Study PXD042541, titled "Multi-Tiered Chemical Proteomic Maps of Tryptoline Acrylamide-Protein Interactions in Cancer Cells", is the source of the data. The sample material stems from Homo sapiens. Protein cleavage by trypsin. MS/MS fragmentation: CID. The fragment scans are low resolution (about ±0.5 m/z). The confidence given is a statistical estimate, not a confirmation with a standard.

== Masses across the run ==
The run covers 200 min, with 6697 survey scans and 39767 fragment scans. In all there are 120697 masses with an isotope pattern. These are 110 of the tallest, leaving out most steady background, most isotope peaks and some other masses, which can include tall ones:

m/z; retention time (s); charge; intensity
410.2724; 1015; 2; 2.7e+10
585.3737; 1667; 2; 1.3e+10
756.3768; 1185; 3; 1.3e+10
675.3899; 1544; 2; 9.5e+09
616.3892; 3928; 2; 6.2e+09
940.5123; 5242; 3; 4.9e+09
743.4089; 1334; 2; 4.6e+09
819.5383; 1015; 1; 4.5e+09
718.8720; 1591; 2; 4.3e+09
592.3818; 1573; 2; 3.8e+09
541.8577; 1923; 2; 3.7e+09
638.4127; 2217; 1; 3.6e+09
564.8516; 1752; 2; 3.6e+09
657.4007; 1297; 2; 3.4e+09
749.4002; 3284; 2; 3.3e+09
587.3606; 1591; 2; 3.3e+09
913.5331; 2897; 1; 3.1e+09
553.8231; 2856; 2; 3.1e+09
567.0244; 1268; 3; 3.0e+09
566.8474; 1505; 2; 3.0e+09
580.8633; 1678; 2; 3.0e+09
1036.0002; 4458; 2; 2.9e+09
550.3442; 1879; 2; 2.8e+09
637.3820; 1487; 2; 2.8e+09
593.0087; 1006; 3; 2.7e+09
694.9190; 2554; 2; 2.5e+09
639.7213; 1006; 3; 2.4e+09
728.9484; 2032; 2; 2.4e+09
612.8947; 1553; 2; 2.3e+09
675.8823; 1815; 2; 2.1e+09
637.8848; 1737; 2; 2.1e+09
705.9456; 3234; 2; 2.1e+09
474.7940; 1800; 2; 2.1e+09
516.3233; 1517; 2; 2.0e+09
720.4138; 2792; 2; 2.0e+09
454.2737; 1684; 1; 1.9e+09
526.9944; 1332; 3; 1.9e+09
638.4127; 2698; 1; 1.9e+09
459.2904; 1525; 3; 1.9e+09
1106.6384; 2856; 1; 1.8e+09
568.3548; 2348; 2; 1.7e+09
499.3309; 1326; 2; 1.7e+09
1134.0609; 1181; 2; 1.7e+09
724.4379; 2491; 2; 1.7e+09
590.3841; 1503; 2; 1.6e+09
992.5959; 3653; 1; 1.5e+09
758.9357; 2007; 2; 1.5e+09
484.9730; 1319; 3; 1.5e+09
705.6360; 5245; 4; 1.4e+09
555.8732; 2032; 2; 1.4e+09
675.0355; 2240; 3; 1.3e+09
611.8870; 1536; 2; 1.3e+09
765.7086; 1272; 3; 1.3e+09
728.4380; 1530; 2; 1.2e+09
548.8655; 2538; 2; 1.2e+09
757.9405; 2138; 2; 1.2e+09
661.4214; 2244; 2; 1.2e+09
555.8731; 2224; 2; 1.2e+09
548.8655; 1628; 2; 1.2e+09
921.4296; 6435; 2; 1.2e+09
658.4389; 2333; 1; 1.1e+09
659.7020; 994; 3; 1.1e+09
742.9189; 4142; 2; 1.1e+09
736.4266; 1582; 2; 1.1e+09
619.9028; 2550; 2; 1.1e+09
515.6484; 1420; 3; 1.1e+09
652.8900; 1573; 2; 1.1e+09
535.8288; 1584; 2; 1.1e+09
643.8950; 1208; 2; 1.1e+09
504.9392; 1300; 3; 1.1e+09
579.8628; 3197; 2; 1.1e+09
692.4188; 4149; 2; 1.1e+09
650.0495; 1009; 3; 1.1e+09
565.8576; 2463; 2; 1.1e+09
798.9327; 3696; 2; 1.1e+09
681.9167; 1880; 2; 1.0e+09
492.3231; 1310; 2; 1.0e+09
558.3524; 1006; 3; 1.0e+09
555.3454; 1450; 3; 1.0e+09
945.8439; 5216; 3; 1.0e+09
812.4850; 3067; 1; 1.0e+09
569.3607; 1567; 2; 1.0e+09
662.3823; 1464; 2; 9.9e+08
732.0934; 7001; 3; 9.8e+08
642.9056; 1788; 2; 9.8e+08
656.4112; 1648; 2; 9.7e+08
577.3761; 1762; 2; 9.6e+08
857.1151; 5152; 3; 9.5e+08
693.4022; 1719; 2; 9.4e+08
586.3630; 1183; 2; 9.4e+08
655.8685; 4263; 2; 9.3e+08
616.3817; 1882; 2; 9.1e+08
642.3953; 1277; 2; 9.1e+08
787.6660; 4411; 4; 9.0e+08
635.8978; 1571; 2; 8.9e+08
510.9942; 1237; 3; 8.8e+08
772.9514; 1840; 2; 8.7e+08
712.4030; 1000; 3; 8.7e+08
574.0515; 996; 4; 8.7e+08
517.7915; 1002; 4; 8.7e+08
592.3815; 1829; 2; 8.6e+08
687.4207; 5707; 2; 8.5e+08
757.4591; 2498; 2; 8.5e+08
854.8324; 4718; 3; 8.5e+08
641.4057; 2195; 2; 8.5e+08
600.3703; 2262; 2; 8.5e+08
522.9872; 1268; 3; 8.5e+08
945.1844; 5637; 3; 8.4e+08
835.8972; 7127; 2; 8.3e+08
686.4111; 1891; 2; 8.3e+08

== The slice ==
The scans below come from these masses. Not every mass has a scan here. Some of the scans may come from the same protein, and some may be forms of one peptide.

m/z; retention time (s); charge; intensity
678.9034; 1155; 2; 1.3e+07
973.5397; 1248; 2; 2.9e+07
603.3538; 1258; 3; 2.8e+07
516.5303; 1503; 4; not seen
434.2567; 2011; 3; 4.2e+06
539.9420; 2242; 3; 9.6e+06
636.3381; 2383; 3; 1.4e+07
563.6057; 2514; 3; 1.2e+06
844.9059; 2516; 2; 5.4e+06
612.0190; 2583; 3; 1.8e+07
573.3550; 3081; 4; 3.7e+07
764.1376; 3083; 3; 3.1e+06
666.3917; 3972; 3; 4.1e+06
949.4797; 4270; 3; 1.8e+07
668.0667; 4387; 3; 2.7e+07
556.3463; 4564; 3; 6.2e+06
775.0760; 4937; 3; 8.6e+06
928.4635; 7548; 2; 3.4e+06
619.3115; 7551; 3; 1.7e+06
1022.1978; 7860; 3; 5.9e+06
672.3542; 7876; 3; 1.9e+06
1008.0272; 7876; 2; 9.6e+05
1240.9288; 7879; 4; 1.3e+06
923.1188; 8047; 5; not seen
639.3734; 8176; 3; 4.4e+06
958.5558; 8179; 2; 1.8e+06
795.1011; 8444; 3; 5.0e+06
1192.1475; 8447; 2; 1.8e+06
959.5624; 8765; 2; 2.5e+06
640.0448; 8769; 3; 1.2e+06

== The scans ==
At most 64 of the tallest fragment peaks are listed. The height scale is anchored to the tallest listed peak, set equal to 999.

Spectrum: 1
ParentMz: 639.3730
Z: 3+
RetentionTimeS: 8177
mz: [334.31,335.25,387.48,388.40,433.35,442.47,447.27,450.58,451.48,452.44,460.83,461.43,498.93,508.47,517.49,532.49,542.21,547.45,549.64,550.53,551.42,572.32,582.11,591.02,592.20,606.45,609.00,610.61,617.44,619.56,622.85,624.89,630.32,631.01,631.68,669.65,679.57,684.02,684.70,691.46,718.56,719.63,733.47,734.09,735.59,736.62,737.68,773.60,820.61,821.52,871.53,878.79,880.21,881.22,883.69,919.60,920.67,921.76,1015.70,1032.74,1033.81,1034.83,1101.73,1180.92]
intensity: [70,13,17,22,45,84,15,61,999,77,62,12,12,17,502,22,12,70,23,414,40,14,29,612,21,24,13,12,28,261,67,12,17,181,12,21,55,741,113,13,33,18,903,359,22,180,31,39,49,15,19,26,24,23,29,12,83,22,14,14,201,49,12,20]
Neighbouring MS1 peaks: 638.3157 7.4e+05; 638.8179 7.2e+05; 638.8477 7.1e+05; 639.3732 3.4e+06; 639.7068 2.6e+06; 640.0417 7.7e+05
Candidates:
1) [+304.2071]-EIPEFLFGEVK[+304.2071] (confidence 0.99)
Annotated peaks:
- y5^2, 442.47
- y1, 451.48
- y1 13C, 452.44
- b5^2, 460.83
- b6^2, 517.49
- y2-H2O, 532.49
- b2, 547.45
- y2, 550.53
- y2 13C, 551.42
- b7-H2O^2, 582.11
- b7^2, 591.02
- b8^2, 619.56
- y3, 679.57
- b9^2, 684.02
- y4-H2O, 718.56
- y4-H2O 13C, 719.63
- b10^2, 733.47
- y4, 736.62
- y4 13C, 737.68
- b4, 773.60
- y5, 883.69
- b5, 920.67
- b5 13C, 921.76
- b6, 1033.81
- b6 13C, 1034.83
- b7, 1180.92

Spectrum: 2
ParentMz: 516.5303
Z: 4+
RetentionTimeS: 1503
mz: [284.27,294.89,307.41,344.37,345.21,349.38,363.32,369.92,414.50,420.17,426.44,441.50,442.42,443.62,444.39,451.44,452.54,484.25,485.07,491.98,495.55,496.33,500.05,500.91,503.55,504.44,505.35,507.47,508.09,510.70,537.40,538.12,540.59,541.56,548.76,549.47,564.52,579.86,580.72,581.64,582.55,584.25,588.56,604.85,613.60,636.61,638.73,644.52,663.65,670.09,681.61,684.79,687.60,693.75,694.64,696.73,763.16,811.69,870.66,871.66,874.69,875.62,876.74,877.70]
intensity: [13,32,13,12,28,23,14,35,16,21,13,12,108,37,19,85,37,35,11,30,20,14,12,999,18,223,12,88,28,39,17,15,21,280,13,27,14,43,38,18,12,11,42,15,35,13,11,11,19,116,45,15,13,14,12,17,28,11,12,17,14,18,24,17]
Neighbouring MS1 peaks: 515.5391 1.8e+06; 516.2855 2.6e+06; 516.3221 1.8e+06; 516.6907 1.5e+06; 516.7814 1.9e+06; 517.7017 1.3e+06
Candidates:
1) [+304.2071]-HPWLQDEDMK[+304.2071]R (confidence 0.90)
Annotated peaks:
- y3^2, 369.92
- b1, 442.42
- y5^2, 491.98
- b6^2 or y10^3, 541.56
- y6^2, 549.47
- y7^2, 613.60
- y8^2, 670.09
- y9^2, 763.16

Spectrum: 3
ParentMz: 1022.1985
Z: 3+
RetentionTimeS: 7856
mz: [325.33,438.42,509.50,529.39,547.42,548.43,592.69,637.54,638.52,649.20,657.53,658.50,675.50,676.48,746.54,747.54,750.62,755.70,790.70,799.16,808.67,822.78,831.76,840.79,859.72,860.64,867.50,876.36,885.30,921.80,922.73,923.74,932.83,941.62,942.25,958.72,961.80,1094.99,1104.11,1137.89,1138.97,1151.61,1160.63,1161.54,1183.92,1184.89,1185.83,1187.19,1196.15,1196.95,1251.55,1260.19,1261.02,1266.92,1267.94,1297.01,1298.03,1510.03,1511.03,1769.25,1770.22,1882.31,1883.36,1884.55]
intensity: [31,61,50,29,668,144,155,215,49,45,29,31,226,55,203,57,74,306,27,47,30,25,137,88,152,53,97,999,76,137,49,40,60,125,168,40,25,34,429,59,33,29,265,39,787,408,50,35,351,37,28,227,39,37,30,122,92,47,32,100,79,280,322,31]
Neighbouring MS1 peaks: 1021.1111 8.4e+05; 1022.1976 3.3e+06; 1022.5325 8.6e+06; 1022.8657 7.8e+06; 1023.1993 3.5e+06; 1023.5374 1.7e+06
Candidates:
1) [+304.2071]-FQDLLSEENESTALPQVLAQPSTSR (confidence 0.99)
Annotated peaks:
- y5-H2O, 529.39
- y5, 547.42
- y5 13C, 548.43
- y11^2, 592.69
- y12^2, 649.20
- y6-H2O, 657.53
- y6-NH3, 658.50
- y6, 675.50
- y6 13C, 676.48
- y7, 746.54
- y7 13C, 747.54
- b10^2, 755.70
- b4-H2O, 790.70
- b4, 808.67
- b12-H2O^2, 840.79
- y8, 859.72
- y8 13C, 860.64
- b13-H2O^2, 876.36
- b13^2, 885.30
- b5, 921.80
- b5 13C, 922.73
- b14-H2O^2, 932.83
- b14^2 or y9-NH3, 941.62
- y9, 958.72
- b17-H2O^2, 1094.99
- b7, 1137.89
- b7 13C, 1138.97
- y11, 1183.92
- y11 13C, 1184.89
- b8, 1266.92
- b8 13C, 1267.94
- y12, 1297.01
- y12 13C, 1298.03
- b10, 1510.03
- b10 13C, 1511.03
- b13, 1769.25
- b13 13C, 1770.22
- b14, 1882.31
- b14 13C, 1883.36

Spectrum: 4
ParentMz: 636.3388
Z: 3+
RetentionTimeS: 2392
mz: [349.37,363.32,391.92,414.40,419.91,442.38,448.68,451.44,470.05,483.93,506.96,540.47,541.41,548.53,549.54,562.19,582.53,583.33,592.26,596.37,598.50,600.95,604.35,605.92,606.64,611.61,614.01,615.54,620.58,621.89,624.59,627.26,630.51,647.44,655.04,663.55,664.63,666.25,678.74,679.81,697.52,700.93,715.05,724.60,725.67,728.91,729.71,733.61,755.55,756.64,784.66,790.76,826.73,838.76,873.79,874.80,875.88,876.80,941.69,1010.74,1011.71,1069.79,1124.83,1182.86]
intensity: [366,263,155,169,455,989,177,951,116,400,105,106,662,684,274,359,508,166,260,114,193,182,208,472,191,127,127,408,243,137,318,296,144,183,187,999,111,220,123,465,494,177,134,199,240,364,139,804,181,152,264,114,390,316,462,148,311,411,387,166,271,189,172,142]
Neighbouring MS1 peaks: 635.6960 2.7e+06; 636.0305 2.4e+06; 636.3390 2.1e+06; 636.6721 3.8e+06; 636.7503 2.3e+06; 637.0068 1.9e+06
Candidates:
1) [+304.2071]-HPWLQDEDMK[+304.2071] (confidence 0.99)
Annotated peaks:
- y3^2, 349.37
- b3^2, 363.32
- a1, 414.40
- b4^2, 419.91
- b1, 442.38
- y1, 451.44
- b5^2, 483.93
- b6^2, 541.41
- y2, 582.53
- y2 13C, 583.33
- y7^2, 592.26
- b7^2, 605.92
- precursor-H2O^3, 630.51
- b8^2, 663.55
- y3, 697.52
- b3, 725.67
- b9^2, 728.91
- y9^2, 733.61
- y4, 826.73
- b4, 838.76
- y5, 941.69
- y6, 1069.79

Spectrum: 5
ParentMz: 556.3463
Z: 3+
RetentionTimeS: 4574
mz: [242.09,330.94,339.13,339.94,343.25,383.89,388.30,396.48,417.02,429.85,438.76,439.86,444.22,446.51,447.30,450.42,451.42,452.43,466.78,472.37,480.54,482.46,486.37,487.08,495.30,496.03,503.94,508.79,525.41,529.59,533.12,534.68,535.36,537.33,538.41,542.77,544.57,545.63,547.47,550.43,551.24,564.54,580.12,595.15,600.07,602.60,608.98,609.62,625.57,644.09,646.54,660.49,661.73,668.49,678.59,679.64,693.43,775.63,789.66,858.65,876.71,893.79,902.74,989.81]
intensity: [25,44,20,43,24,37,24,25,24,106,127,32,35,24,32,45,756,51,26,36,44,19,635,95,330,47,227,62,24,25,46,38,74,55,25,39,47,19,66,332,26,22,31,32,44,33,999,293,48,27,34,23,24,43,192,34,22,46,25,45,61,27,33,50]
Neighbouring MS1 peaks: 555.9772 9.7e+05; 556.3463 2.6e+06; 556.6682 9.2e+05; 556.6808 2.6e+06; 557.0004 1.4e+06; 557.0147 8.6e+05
Candidates:
1) [+304.2071]-ELVETLQVK[+304.2071] (confidence 0.99)
Annotated peaks:
- y4^2, 396.48
- b5-H2O^2, 429.85
- b5^2, 438.76
- y1, 451.42
- y1 13C, 452.43
- b6-H2O^2, 486.37
- b6^2, 495.30
- b2, 547.47
- y2, 550.43
- y2 13C, 551.24
- b8^2, 608.98
- b3, 646.54
- y3, 678.59
- y3 13C, 679.64
- b4, 775.63
- b5, 876.71
- b6, 989.81

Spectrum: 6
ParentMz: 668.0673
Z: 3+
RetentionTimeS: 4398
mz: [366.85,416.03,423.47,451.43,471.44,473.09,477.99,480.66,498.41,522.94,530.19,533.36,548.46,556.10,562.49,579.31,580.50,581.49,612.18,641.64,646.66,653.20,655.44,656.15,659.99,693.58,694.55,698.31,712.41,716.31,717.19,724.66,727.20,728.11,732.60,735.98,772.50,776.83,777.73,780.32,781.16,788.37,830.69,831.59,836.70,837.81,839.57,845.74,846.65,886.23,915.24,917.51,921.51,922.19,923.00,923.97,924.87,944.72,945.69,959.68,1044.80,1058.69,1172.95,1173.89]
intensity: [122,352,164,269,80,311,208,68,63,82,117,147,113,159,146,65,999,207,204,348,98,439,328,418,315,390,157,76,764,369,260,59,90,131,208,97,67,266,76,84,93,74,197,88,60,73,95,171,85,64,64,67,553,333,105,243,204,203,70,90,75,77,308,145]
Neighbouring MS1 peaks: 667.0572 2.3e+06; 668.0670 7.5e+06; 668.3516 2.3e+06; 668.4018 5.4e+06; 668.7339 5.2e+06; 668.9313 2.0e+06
Candidates:
1) [+304.2071]-LDQALVVEHIEK[+304.2071] (confidence 0.99)
Annotated peaks:
- y4^2, 416.03
- y1, 451.43
- b6^2, 473.09
- y5^2, 480.66
- y6^2, 530.19
- b2, 533.36
- y2-H2O, 562.49
- y2, 580.50
- y2 13C, 581.49
- b9-H2O^2, 646.66
- b9^2, 655.44
- y3, 693.58
- y3 13C, 694.55
- b10^2, 712.41
- b4, 732.60
- b11^2, 776.83
- y4, 830.69
- y4 13C, 831.59
- b5, 845.74
- b5 13C, 846.65
- b6, 944.72
- b6 13C, 945.69
- y5, 959.68
- y6, 1058.69
- b8, 1172.95
- b8 13C, 1173.89

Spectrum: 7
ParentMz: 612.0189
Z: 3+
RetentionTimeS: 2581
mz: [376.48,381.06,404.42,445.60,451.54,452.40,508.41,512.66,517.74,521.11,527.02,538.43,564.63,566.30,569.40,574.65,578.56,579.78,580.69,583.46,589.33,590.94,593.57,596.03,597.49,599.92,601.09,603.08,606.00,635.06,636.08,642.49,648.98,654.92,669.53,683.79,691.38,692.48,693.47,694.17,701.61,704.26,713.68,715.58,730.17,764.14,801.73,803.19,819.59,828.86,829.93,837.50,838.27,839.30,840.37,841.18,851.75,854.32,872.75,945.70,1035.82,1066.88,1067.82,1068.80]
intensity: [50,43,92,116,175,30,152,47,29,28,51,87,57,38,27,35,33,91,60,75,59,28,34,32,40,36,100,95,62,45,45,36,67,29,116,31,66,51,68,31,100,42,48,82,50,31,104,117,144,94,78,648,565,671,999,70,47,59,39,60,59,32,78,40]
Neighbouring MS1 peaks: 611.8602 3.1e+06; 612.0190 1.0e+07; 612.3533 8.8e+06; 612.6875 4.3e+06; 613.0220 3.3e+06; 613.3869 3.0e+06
Candidates:
1) [+304.2071]-ALRDEYIMSK[+304.2071] (confidence 0.90)
Annotated peaks:
- b1, 376.48
- b5^2, 445.60
- y1, 451.54
- y1 13C, 452.40
- b6^2, 527.02
- y2, 538.43
- b7^2, 583.46
- b8^2, 648.98
- y3, 669.53
- y9^2, 730.17
- y5, 945.70

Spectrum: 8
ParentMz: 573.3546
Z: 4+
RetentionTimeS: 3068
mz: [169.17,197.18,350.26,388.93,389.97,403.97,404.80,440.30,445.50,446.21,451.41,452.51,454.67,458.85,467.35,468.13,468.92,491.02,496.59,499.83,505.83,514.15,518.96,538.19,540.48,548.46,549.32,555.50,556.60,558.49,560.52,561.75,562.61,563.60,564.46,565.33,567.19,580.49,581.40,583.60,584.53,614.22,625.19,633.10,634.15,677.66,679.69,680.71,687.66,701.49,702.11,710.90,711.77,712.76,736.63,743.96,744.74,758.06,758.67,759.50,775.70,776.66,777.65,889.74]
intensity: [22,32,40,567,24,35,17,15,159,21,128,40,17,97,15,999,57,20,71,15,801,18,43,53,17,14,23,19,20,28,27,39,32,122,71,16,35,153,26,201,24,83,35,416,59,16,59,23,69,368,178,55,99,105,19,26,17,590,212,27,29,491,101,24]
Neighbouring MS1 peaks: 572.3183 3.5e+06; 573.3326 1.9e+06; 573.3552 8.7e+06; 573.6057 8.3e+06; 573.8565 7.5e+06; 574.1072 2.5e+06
Candidates:
1) [+304.2071]-GK[+304.2071]IEEVHLPVEK[+304.2071] (confidence 0.99)
Annotated peaks:
- y4^2, 388.93
- y5^2 or b3-H2O^2, 445.50
- y1, 451.41
- y1 13C, 452.51
- b7^3, 468.13
- b8^3, 505.83
- y7^2, 563.60
- y2, 580.49
- y2 13C, 581.40
- b5^2, 583.60
- b11^3, 614.22
- b6^2, 633.10
- y3, 679.69
- y3 13C, 680.71
- b7^2, 701.49
- b8^2, 758.06
- y4, 776.66

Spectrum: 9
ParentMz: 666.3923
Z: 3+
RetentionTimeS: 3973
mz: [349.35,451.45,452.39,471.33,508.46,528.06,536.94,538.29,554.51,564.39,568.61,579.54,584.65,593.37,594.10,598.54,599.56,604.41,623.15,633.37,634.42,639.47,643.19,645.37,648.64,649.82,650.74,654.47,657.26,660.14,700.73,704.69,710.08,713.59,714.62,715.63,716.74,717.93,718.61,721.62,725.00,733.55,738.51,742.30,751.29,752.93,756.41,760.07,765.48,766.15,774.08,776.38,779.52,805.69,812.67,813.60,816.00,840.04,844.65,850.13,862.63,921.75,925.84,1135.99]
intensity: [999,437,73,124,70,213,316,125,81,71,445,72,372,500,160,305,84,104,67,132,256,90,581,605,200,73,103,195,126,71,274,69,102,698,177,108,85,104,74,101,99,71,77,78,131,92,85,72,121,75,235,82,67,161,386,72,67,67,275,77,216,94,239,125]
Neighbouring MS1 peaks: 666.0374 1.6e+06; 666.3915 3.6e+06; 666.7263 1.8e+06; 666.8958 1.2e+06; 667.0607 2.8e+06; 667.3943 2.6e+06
Candidates:
1) EGNK[+304.2071]EPILVDFK[+304.2071] (confidence 0.99)
Annotated peaks:
- y1, 451.45
- y1 13C, 452.39
- b7-H2O^2, 528.06
- b7^2, 536.94
- y7^2, 568.61
- b8-H2O^2, 584.65
- b8^2, 593.37
- y2, 598.54
- y2 13C, 599.56
- b9^2, 643.19
- b10^2, 700.73
- y3, 713.59
- y3 13C, 714.62
- b4, 733.55
- b11^2, 774.08
- y4, 812.67
- y4 13C, 813.60
- b5-H2O, 844.65
- b5, 862.63
- y5 or y11-H2O^2, 925.84
- y7, 1135.99

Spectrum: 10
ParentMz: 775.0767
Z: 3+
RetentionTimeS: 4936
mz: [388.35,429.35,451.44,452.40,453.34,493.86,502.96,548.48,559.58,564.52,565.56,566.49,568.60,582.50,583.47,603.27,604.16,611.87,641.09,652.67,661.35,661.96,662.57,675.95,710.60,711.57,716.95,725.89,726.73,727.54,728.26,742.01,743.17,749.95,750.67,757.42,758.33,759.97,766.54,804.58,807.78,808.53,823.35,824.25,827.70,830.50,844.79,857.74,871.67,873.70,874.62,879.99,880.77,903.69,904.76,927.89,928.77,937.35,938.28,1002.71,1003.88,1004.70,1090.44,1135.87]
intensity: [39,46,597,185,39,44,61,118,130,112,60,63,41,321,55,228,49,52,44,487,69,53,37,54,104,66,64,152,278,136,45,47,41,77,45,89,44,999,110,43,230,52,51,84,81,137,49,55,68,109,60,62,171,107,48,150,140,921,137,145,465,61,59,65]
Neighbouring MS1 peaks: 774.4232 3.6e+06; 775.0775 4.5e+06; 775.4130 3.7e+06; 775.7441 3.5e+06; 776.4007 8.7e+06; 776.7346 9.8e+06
Candidates:
1) [+304.2071]-SSEPVVTMSVEYQMK[+304.2071] (confidence 0.99)
Annotated peaks:
- y1, 451.44
- y1 13C, 452.40
- b7^2, 502.96
- b8-H2O^2, 559.58
- y2-H2O, 564.52
- b8^2, 568.60
- y2, 582.50
- y2 13C, 583.47
- b10-H2O^2, 652.67
- y3, 710.60
- b11^2, 725.89
- b5, 804.58
- b12^2, 807.78
- b13^2, 871.67
- y4, 873.70
- y4 13C, 874.62
- b6, 903.69
- b6 13C, 904.76
- b14^2, 937.35
- y5, 1002.71
- b8, 1135.87

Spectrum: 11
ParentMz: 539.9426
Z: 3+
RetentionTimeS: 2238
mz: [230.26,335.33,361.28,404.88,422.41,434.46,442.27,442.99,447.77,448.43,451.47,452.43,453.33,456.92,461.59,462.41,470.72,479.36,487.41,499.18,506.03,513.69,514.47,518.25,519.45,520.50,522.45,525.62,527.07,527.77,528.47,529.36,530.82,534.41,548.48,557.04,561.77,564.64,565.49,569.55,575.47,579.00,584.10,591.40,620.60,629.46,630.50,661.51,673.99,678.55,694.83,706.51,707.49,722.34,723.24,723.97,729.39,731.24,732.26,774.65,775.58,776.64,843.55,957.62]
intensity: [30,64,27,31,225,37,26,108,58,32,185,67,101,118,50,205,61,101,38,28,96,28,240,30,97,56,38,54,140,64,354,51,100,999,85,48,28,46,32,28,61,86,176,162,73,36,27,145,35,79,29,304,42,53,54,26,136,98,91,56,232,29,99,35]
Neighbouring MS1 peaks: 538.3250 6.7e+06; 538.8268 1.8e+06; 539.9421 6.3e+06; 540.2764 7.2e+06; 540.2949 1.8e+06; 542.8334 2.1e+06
Candidates:
1) [+304.2071]-GWLNHDETWR (confidence 0.99)
Annotated peaks:
- y2, 361.28
- y6^2, 422.41
- b5^2, 456.92
- y3, 462.41
- y7^2, 479.36
- b6^2, 514.47
- y8-H2O^2, 527.07
- precursor-H2O^3, 534.41
- b2, 548.48
- b7^2, 579.00
- y4, 591.40
- b3, 661.51
- y5, 706.51
- y5 13C, 707.49
- b4, 775.58
- b4 13C, 776.64
- y6, 843.55
- y7, 957.62

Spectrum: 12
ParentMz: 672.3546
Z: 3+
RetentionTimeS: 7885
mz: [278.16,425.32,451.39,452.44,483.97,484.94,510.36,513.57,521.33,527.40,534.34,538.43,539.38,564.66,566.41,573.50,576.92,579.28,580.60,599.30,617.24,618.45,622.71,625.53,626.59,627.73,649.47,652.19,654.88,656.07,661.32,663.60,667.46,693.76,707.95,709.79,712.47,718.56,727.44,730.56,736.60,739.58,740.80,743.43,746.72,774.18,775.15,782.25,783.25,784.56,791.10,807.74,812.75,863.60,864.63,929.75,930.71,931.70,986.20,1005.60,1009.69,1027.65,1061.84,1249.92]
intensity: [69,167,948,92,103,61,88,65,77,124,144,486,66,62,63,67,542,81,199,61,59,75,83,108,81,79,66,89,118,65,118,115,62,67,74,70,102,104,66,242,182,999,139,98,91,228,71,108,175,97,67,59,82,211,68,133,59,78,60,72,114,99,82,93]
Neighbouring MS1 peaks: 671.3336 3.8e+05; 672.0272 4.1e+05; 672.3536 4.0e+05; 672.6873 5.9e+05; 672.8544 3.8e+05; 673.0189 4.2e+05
Candidates:
1) YNFIPEVWAEVSEK[+304.2071] (confidence 0.99)
Annotated peaks:
- b2, 278.16
- b3, 425.32
- y1, 451.39
- y1 13C, 452.44
- y6^2, 483.97
- a4, 510.36
- b4-NH3, 521.33
- b4, 538.43
- b4 13C, 539.38
- y7^2, 576.92
- y2, 580.60
- b5-NH3, 618.45
- b10^2, 625.53
- y3-H2O, 649.47
- y3, 667.46
- b12^2, 718.56
- y10-H2O^2, 730.56
- y10^2, 739.58
- b13-H2O^2, 774.18
- b13^2, 783.25
- b7, 863.60
- b7 13C, 864.63

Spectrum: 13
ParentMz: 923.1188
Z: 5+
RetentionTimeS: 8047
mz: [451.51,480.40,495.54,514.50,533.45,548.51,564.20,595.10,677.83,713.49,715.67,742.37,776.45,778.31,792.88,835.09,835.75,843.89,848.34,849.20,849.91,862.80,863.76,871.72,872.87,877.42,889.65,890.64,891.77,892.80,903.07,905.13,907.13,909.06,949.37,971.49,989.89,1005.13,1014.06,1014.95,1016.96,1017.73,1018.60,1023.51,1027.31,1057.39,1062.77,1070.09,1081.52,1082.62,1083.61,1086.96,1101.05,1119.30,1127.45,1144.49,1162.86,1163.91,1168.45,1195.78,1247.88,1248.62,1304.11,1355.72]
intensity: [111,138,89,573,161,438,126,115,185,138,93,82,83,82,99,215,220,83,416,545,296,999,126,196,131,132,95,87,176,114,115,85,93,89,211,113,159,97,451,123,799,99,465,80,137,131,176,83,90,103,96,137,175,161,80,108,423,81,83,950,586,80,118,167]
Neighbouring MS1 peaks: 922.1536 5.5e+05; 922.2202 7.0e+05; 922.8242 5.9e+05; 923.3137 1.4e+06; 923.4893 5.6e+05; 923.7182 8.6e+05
Candidates:
1) [+304.2071]-EVPPPPK[+304.2071]ETLPDSGFSANIEDINEADLVRPLLPK[+304.2071] selected as M+1 (confidence 0.98)
Annotated peaks:
- y1, 451.51
- y6^2, 514.50
- b2, 533.45
- y2, 548.51
- y7^2, 564.20
- b8^2, 742.37
- y11^2, 778.31
- b9^2, 792.88
- b10^2, 849.20
- y5, 871.72
- y5 13C, 872.87
- y13^2, 891.77
- y14^2, 949.37
- y15^2, 1014.06
- b14^2, 1027.31
- y27^3, 1086.96
- b15^2, 1101.05
- y17^2, 1127.45
- b16^2, 1144.49
- y18^2, 1162.86

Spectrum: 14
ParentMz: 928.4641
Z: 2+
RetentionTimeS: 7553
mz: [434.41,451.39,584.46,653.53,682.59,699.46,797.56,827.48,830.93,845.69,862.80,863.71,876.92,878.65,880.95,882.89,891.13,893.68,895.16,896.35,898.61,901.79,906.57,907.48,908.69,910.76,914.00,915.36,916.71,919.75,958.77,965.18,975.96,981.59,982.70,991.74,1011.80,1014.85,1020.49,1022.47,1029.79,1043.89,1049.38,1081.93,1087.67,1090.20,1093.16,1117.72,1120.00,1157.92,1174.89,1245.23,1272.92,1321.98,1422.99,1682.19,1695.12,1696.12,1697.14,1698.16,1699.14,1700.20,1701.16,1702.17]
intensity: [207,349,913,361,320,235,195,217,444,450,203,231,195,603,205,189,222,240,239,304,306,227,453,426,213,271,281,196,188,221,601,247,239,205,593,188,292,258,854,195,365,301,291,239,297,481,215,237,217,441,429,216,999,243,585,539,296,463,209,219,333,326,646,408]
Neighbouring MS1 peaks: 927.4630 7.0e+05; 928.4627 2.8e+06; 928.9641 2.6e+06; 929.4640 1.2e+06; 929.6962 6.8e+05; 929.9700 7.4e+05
Candidates:
1) [+304.2071]-ETFYLAQDFFDR (confidence 0.99)
Annotated peaks:
- b1, 434.41
- y4, 584.46
- b3, 682.59
- y5, 699.46
- y6, 827.48
- b4, 845.69
- y7, 898.61
- precursor-H2O^2, 919.75
- b5, 958.77
- y8 or b6-H2O, 1011.80
- b6, 1029.79
- b7, 1157.92
- y9, 1174.89
- b8, 1272.92
- y10, 1321.98
- y11, 1422.99
- b11, 1682.19

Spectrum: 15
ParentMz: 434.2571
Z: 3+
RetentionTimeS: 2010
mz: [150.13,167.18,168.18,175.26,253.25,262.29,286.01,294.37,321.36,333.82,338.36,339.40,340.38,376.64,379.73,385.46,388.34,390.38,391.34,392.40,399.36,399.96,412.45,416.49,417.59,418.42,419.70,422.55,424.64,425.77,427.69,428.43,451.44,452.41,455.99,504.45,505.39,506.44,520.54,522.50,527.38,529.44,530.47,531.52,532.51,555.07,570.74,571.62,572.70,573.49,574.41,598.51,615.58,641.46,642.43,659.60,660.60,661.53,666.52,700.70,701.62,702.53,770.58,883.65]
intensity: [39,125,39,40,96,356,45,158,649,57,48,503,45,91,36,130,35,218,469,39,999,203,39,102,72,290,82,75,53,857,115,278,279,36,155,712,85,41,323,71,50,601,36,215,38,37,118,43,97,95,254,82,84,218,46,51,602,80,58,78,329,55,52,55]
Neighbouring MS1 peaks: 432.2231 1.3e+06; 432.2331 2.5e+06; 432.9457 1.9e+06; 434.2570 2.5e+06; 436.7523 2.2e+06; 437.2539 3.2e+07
Candidates:
1) [+304.2071]-ILEHLESR (confidence 0.99)
Annotated peaks:
- y1, 175.26
- y2, 262.29
- y5^2, 321.36
- a1 or b4-H2O^2, 390.38
- y3, 391.34
- y3 13C, 392.40
- b4^2, 399.36
- b1, 418.42
- precursor-H2O^3, 428.43
- b5^2, 455.99
- y4, 504.45
- y4 13C, 505.39
- b6^2, 520.54
- b2, 531.52
- b2 13C, 532.51
- y5, 641.46
- y5 13C, 642.43
- b3, 660.60
- b3 13C, 661.53
- y6, 770.58
- y7, 883.65

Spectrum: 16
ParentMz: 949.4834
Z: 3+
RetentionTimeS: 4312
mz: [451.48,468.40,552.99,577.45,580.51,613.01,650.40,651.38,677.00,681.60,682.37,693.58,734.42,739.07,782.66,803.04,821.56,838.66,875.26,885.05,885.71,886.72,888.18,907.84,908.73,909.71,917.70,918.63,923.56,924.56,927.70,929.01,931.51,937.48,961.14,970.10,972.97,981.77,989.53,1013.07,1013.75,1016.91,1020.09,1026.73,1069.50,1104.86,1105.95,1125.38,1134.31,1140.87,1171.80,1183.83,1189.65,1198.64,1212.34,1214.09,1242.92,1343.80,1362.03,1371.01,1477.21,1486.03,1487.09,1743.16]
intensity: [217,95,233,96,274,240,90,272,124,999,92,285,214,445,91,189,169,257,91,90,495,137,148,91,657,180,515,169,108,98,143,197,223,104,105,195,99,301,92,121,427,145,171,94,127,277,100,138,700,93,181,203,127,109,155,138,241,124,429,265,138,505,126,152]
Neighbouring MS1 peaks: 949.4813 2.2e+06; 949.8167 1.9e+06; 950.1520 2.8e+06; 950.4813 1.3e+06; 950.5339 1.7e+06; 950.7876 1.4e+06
Candidates:
1) [+304.2071]-YC[+57.0215]SGLGAGTAQDPC[+57.0215]PVSQLEK[+304.2071] (confidence 0.99)
Annotated peaks:
- y1, 451.48
- b1, 468.40
- y2, 580.51
- b10-H2O^2, 613.01
- y9^2, 681.60
- y3, 693.58
- y10^2, 739.07
- y11^2, 803.04
- y4, 821.56
- y12^2, 838.66
- b5, 885.71
- b5 13C, 886.72
- y5, 908.73
- y5 13C, 909.71
- y14^2, 917.70
- b16-H2O^2, 961.14
- b16^2, 970.10
- y16^2, 981.77
- b7 or b17^2, 1013.75
- y7, 1104.86
- y7 13C, 1105.95
- b19-H2O^2, 1125.38
- b19^2, 1134.31
- b9, 1171.80
- b10, 1242.92
- y9, 1362.03
- b11, 1371.01
- b12, 1486.03
- b12 13C, 1487.09
- b14, 1743.16

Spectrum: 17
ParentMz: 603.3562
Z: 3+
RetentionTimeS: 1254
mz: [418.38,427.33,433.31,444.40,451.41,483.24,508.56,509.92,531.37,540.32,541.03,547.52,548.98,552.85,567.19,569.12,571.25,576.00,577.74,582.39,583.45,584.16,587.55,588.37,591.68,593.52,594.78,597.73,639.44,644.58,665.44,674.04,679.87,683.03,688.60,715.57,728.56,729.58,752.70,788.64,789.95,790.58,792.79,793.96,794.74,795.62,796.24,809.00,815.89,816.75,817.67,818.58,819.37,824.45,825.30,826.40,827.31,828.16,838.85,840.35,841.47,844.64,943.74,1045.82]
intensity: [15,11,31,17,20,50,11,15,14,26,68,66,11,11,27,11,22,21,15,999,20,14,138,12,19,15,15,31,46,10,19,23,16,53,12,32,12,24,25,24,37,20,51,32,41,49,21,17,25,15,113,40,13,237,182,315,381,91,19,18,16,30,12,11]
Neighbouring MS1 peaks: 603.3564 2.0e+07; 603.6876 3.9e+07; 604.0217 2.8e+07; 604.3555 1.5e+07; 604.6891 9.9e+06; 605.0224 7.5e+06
Candidates:
1) [+304.2071]-QK[+304.2071]VEALSPGDR (confidence 0.99)
Annotated peaks:
- b4^2, 547.52
- b5^2, 582.39
- b7^2, 683.03
- y7, 715.57
- b10^2, 817.67
- y8, 844.64

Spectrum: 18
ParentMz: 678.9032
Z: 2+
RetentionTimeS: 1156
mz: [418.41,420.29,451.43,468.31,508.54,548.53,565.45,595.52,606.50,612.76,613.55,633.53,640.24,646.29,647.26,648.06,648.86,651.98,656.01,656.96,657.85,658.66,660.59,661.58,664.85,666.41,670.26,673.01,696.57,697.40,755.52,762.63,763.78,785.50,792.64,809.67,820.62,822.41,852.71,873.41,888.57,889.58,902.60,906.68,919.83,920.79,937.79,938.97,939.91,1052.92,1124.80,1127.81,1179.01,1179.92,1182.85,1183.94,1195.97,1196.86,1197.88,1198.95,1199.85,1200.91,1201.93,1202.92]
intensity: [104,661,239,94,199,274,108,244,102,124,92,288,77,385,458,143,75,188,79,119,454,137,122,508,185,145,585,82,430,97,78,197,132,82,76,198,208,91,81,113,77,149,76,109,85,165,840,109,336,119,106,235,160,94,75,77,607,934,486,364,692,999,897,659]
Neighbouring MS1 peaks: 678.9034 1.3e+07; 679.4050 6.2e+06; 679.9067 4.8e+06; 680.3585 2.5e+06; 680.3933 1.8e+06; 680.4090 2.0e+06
Candidates:
1) [+304.2071]-DQITSGK[+304.2071] (confidence 0.99)
Annotated peaks:
- b1, 420.29
- y1, 451.43
- y2, 508.54
- b2, 548.53
- y3, 595.52
- a3, 633.53
- b3, 661.58
- precursor-H2O^2, 670.26
- y4, 696.57
- y4 13C, 697.40
- b4, 762.63
- y5-NH3, 792.64
- y5, 809.67
- b6-H2O, 888.57
- b6-NH3, 889.58
- b6, 906.68
- y6, 937.79
- y6 13C, 938.97

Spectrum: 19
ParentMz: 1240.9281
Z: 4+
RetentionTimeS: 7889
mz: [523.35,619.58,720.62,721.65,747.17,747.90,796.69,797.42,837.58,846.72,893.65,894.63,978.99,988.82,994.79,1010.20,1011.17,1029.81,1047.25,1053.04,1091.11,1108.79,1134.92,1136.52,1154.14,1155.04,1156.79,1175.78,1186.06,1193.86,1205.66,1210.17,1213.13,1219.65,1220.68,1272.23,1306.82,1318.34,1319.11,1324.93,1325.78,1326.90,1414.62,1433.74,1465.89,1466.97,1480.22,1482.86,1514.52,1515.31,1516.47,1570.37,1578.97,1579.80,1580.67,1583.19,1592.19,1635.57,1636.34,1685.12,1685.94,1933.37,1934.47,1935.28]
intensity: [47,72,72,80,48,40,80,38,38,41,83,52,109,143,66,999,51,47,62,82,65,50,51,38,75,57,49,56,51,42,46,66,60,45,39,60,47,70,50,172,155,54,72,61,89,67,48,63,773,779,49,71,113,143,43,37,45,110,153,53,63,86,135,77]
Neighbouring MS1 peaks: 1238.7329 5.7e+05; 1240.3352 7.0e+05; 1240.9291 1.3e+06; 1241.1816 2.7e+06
Candidates:
1) [+304.2071]-AFGPSETN[+0.9840]ESPAVVLEPPVVSM[+15.9949]EVSEPHILETLK[+304.2071]PATK[+304.2071] selected as M+1 (confidence 0.50)
2) [+304.2071]-AFGPSETNESPAVVLEPPVVSM[+15.9949]EVSEPHILETLK[+304.2071]PATK[+304.2071] selected as M+2 (confidence 0.15)
A deamidated peptide is hard to tell from a heavier isotope of the unmodified one.
Annotated peaks for the first candidate:
- b2, 523.35
- y4, 720.62
- b6, 893.65
- b6 13C, 894.63
- y12^2, 978.99
- b7, 994.79
- y23^3, 1053.04
- y5-H2O, 1134.92
- y15^2, 1136.52
- y9-NH3, 1592.19

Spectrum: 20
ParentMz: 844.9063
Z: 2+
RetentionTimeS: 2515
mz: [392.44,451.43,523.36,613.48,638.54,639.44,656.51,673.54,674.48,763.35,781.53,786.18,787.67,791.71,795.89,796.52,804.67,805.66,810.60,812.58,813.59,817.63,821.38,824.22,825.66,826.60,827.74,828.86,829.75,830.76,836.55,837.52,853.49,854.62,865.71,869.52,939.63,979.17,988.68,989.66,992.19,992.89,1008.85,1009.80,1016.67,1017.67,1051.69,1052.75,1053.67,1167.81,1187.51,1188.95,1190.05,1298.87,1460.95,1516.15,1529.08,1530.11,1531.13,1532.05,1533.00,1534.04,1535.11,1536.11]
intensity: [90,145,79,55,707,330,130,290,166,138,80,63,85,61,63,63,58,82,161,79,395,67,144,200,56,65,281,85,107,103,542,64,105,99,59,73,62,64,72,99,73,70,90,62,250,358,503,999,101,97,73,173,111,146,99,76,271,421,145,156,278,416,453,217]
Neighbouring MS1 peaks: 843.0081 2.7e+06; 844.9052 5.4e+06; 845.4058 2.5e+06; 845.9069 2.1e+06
Candidates:
1) [+304.2071]-SMDSQYPWSQR (confidence 0.95)
Annotated peaks:
- b1, 392.44
- b2, 523.36
- b3, 638.54
- b3 13C, 639.44
- y5-NH3, 656.51
- y5, 673.54
- y5 13C, 674.48
- a5, 825.66
- y6, 836.55
- y6 13C, 837.52
- b5, 853.49
- a6, 988.68
- b6, 1016.67
- y8, 1051.69

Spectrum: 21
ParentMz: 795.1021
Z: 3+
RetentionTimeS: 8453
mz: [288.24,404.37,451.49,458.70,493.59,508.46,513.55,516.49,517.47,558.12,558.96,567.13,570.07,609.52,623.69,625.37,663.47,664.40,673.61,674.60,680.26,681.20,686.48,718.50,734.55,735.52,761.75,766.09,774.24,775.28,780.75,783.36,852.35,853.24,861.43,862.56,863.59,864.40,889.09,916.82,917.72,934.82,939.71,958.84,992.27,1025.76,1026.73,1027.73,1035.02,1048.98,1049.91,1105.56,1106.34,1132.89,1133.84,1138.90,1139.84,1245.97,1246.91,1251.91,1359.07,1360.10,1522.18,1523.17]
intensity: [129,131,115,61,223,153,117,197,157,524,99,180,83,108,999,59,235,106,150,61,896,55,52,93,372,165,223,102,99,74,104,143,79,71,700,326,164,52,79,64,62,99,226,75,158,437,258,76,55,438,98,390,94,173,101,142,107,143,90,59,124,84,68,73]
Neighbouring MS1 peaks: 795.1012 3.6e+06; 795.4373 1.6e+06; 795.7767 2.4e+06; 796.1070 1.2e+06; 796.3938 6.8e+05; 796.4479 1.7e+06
Candidates:
1) [+304.2071]-VLGVDQSEILYQAM[+15.9949]DIIR (confidence 0.99)
Annotated peaks:
- y2, 288.24
- b1, 404.37
- y8^2, 513.55
- y4, 516.49
- b8^2, 567.13
- y9^2, 570.07
- b9^2, 623.69
- y5, 663.47
- y5 13C, 664.40
- b4, 673.61
- b4 13C, 674.60
- b10^2, 680.26
- y6, 734.55
- y6 13C, 735.52
- b11^2, 761.75
- b13-H2O^2, 852.35
- b13^2, 861.43
- y7, 862.56
- y7 13C, 863.59
- b6, 916.82
- b14^2, 934.82
- b15^2, 992.27
- y8, 1025.76
- y8 13C, 1026.73
- b16^2, 1048.98
- b17^2, 1105.56
- b8, 1132.89
- b8 13C, 1133.84
- b9, 1245.97
- b9 13C, 1246.91
- y10, 1251.91
- b10, 1359.07
- b10 13C, 1360.10
- b11, 1522.18
- b11 13C, 1523.17

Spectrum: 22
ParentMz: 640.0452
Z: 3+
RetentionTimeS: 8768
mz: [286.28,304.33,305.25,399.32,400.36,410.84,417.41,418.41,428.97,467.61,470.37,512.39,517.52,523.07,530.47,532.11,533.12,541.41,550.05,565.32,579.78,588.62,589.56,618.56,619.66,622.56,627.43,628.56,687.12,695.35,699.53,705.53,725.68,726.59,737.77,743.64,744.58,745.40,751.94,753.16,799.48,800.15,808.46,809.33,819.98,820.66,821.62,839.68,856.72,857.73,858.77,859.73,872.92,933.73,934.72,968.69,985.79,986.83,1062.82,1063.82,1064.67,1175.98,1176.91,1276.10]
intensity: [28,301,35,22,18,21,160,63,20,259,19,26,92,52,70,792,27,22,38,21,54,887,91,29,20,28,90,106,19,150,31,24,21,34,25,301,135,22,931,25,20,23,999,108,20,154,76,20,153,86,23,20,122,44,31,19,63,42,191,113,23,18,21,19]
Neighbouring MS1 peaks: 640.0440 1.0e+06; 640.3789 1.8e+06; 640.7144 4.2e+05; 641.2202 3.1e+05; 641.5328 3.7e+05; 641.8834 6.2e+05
Candidates:
1) [+304.2071]-IVTSDLEIVNILER (confidence 0.99)
Annotated peaks:
- y2-H2O, 286.28
- y2, 304.33
- y3-H2O, 399.32
- y3, 417.41
- y7^2, 428.97
- b6^2, 467.61
- y4-H2O, 512.39
- b2, 517.52
- b7-H2O^2, 523.07
- y4, 530.47
- b7^2, 532.11
- y9^2, 550.05
- b8^2, 588.62
- b3, 618.56
- y5-NH3, 627.43
- b10^2, 695.35
- b4, 705.53
- y6-H2O, 725.68
- y6-NH3, 726.59
- y6, 743.64
- y6 13C, 744.58
- b11^2, 751.94
- b12^2, 808.46
- b5, 820.66
- b5 13C, 821.62
- y7-NH3, 839.68
- y7, 856.72
- y7 13C, 857.73
- b13^2, 872.92
- b6, 933.73
- b6 13C, 934.72
- y8, 985.79
- y8 13C, 986.83
- b7, 1062.82
- b7 13C, 1063.82

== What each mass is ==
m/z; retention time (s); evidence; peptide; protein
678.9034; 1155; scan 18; [+304.2071]-DQITSGK[+304.2071]; CHEK2
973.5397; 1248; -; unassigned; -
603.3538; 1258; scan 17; [+304.2071]-QK[+304.2071]VEALSPGDR; PITRM1
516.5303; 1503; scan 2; [+304.2071]-HPWLQDEDMK[+304.2071]R; CHEK2
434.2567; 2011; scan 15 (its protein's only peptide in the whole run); [+304.2071]-ILEHLESR; DPH1 (rests on one peptide)
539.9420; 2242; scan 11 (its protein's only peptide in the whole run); [+304.2071]-GWLNHDETWR; DCAF12 (rests on one peptide)
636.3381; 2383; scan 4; [+304.2071]-HPWLQDEDMK[+304.2071]; CHEK2
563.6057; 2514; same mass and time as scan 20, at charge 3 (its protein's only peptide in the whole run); [+304.2071]-SMDSQYPWSQR; LIMK1 (rests on one peptide)
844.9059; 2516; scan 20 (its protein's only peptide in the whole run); [+304.2071]-SMDSQYPWSQR; LIMK1 (rests on one peptide)
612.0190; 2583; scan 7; [+304.2071]-ALRDEYIMSK[+304.2071]; CHEK2
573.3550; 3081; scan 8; [+304.2071]-GK[+304.2071]IEEVHLPVEK[+304.2071]; PRMT3
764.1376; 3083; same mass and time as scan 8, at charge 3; [+304.2071]-GK[+304.2071]IEEVHLPVEK[+304.2071]; PRMT3
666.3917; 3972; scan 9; EGNK[+304.2071]EPILVDFK[+304.2071]; SON
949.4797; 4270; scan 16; [+304.2071]-YC[+57.0215]SGLGAGTAQDPC[+57.0215]PVSQLEK[+304.2071]; KRBA1
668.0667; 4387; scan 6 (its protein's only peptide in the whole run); [+304.2071]-LDQALVVEHIEK[+304.2071]; RASGRP2 (rests on one peptide)
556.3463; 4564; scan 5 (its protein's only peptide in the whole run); [+304.2071]-ELVETLQVK[+304.2071]; SPATA2 (rests on one peptide)
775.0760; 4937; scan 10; [+304.2071]-SSEPVVTMSVEYQMK[+304.2071]; SON
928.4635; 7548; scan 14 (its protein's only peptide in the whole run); [+304.2071]-ETFYLAQDFFDR; CCNE1 (or a close relative) (rests on one peptide)
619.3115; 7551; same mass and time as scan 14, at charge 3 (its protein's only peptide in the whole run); [+304.2071]-ETFYLAQDFFDR; CCNE1 (or a close relative) (rests on one peptide)
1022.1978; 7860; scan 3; [+304.2071]-FQDLLSEENESTALPQVLAQPSTSR; CHEK2
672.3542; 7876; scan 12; YNFIPEVWAEVSEK[+304.2071]; CHEK2
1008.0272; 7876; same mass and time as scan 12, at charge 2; YNFIPEVWAEVSEK[+304.2071]; CHEK2
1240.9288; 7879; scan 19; [+304.2071]-AFGPSETN[+0.9840]ESPAVVLEPPVVSM[+15.9949]EVSEPHILETLK[+304.2071]PATK[+304.2071] selected as M+1 (only a guess); SON, if the peptide is right
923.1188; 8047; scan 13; [+304.2071]-EVPPPPK[+304.2071]ETLPDSGFSANIEDINEADLVRPLLPK[+304.2071] selected as M+1; SON
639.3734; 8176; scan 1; [+304.2071]-EIPEFLFGEVK[+304.2071]; KRBA1
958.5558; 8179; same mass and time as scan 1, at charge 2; [+304.2071]-EIPEFLFGEVK[+304.2071]; KRBA1
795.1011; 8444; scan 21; [+304.2071]-VLGVDQSEILYQAM[+15.9949]DIIR; PRMT3
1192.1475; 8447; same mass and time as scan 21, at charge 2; [+304.2071]-VLGVDQSEILYQAM[+15.9949]DIIR; PRMT3
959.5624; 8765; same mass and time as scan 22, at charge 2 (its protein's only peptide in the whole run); [+304.2071]-IVTSDLEIVNILER; MTERF1 (rests on one peptide)
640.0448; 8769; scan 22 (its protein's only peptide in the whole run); [+304.2071]-IVTSDLEIVNILER; MTERF1 (rests on one peptide)

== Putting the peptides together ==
- Scans 1 and 16: 2 peptides of Protein KRBA1 (KRBA1, A5PL33). These scans cover residues 70-80 and 709-729 of its 1030 residues.
- Scans 2, 3, 4, 7, 12 and 18: 6 peptides of Serine/threonine-protein kinase Chk2 (CHEK2, O96017). These scans cover residues 215-224, 438-458, 483-493 and 495-519 of its 543 residues.
- Scans 8 and 21: 2 peptides of Protein arginine N-methyltransferase 3 (PRMT3, O60678). These scans cover residues 281-298 and 311-322 of its 531 residues.
- Scans 9, 10 and 13: 3 peptides of Protein SON (SON, P18583). These scans cover residues 259-273, 1707-1740 and 2329-2340 of its 2426 residues. Scan 19 may belong here too.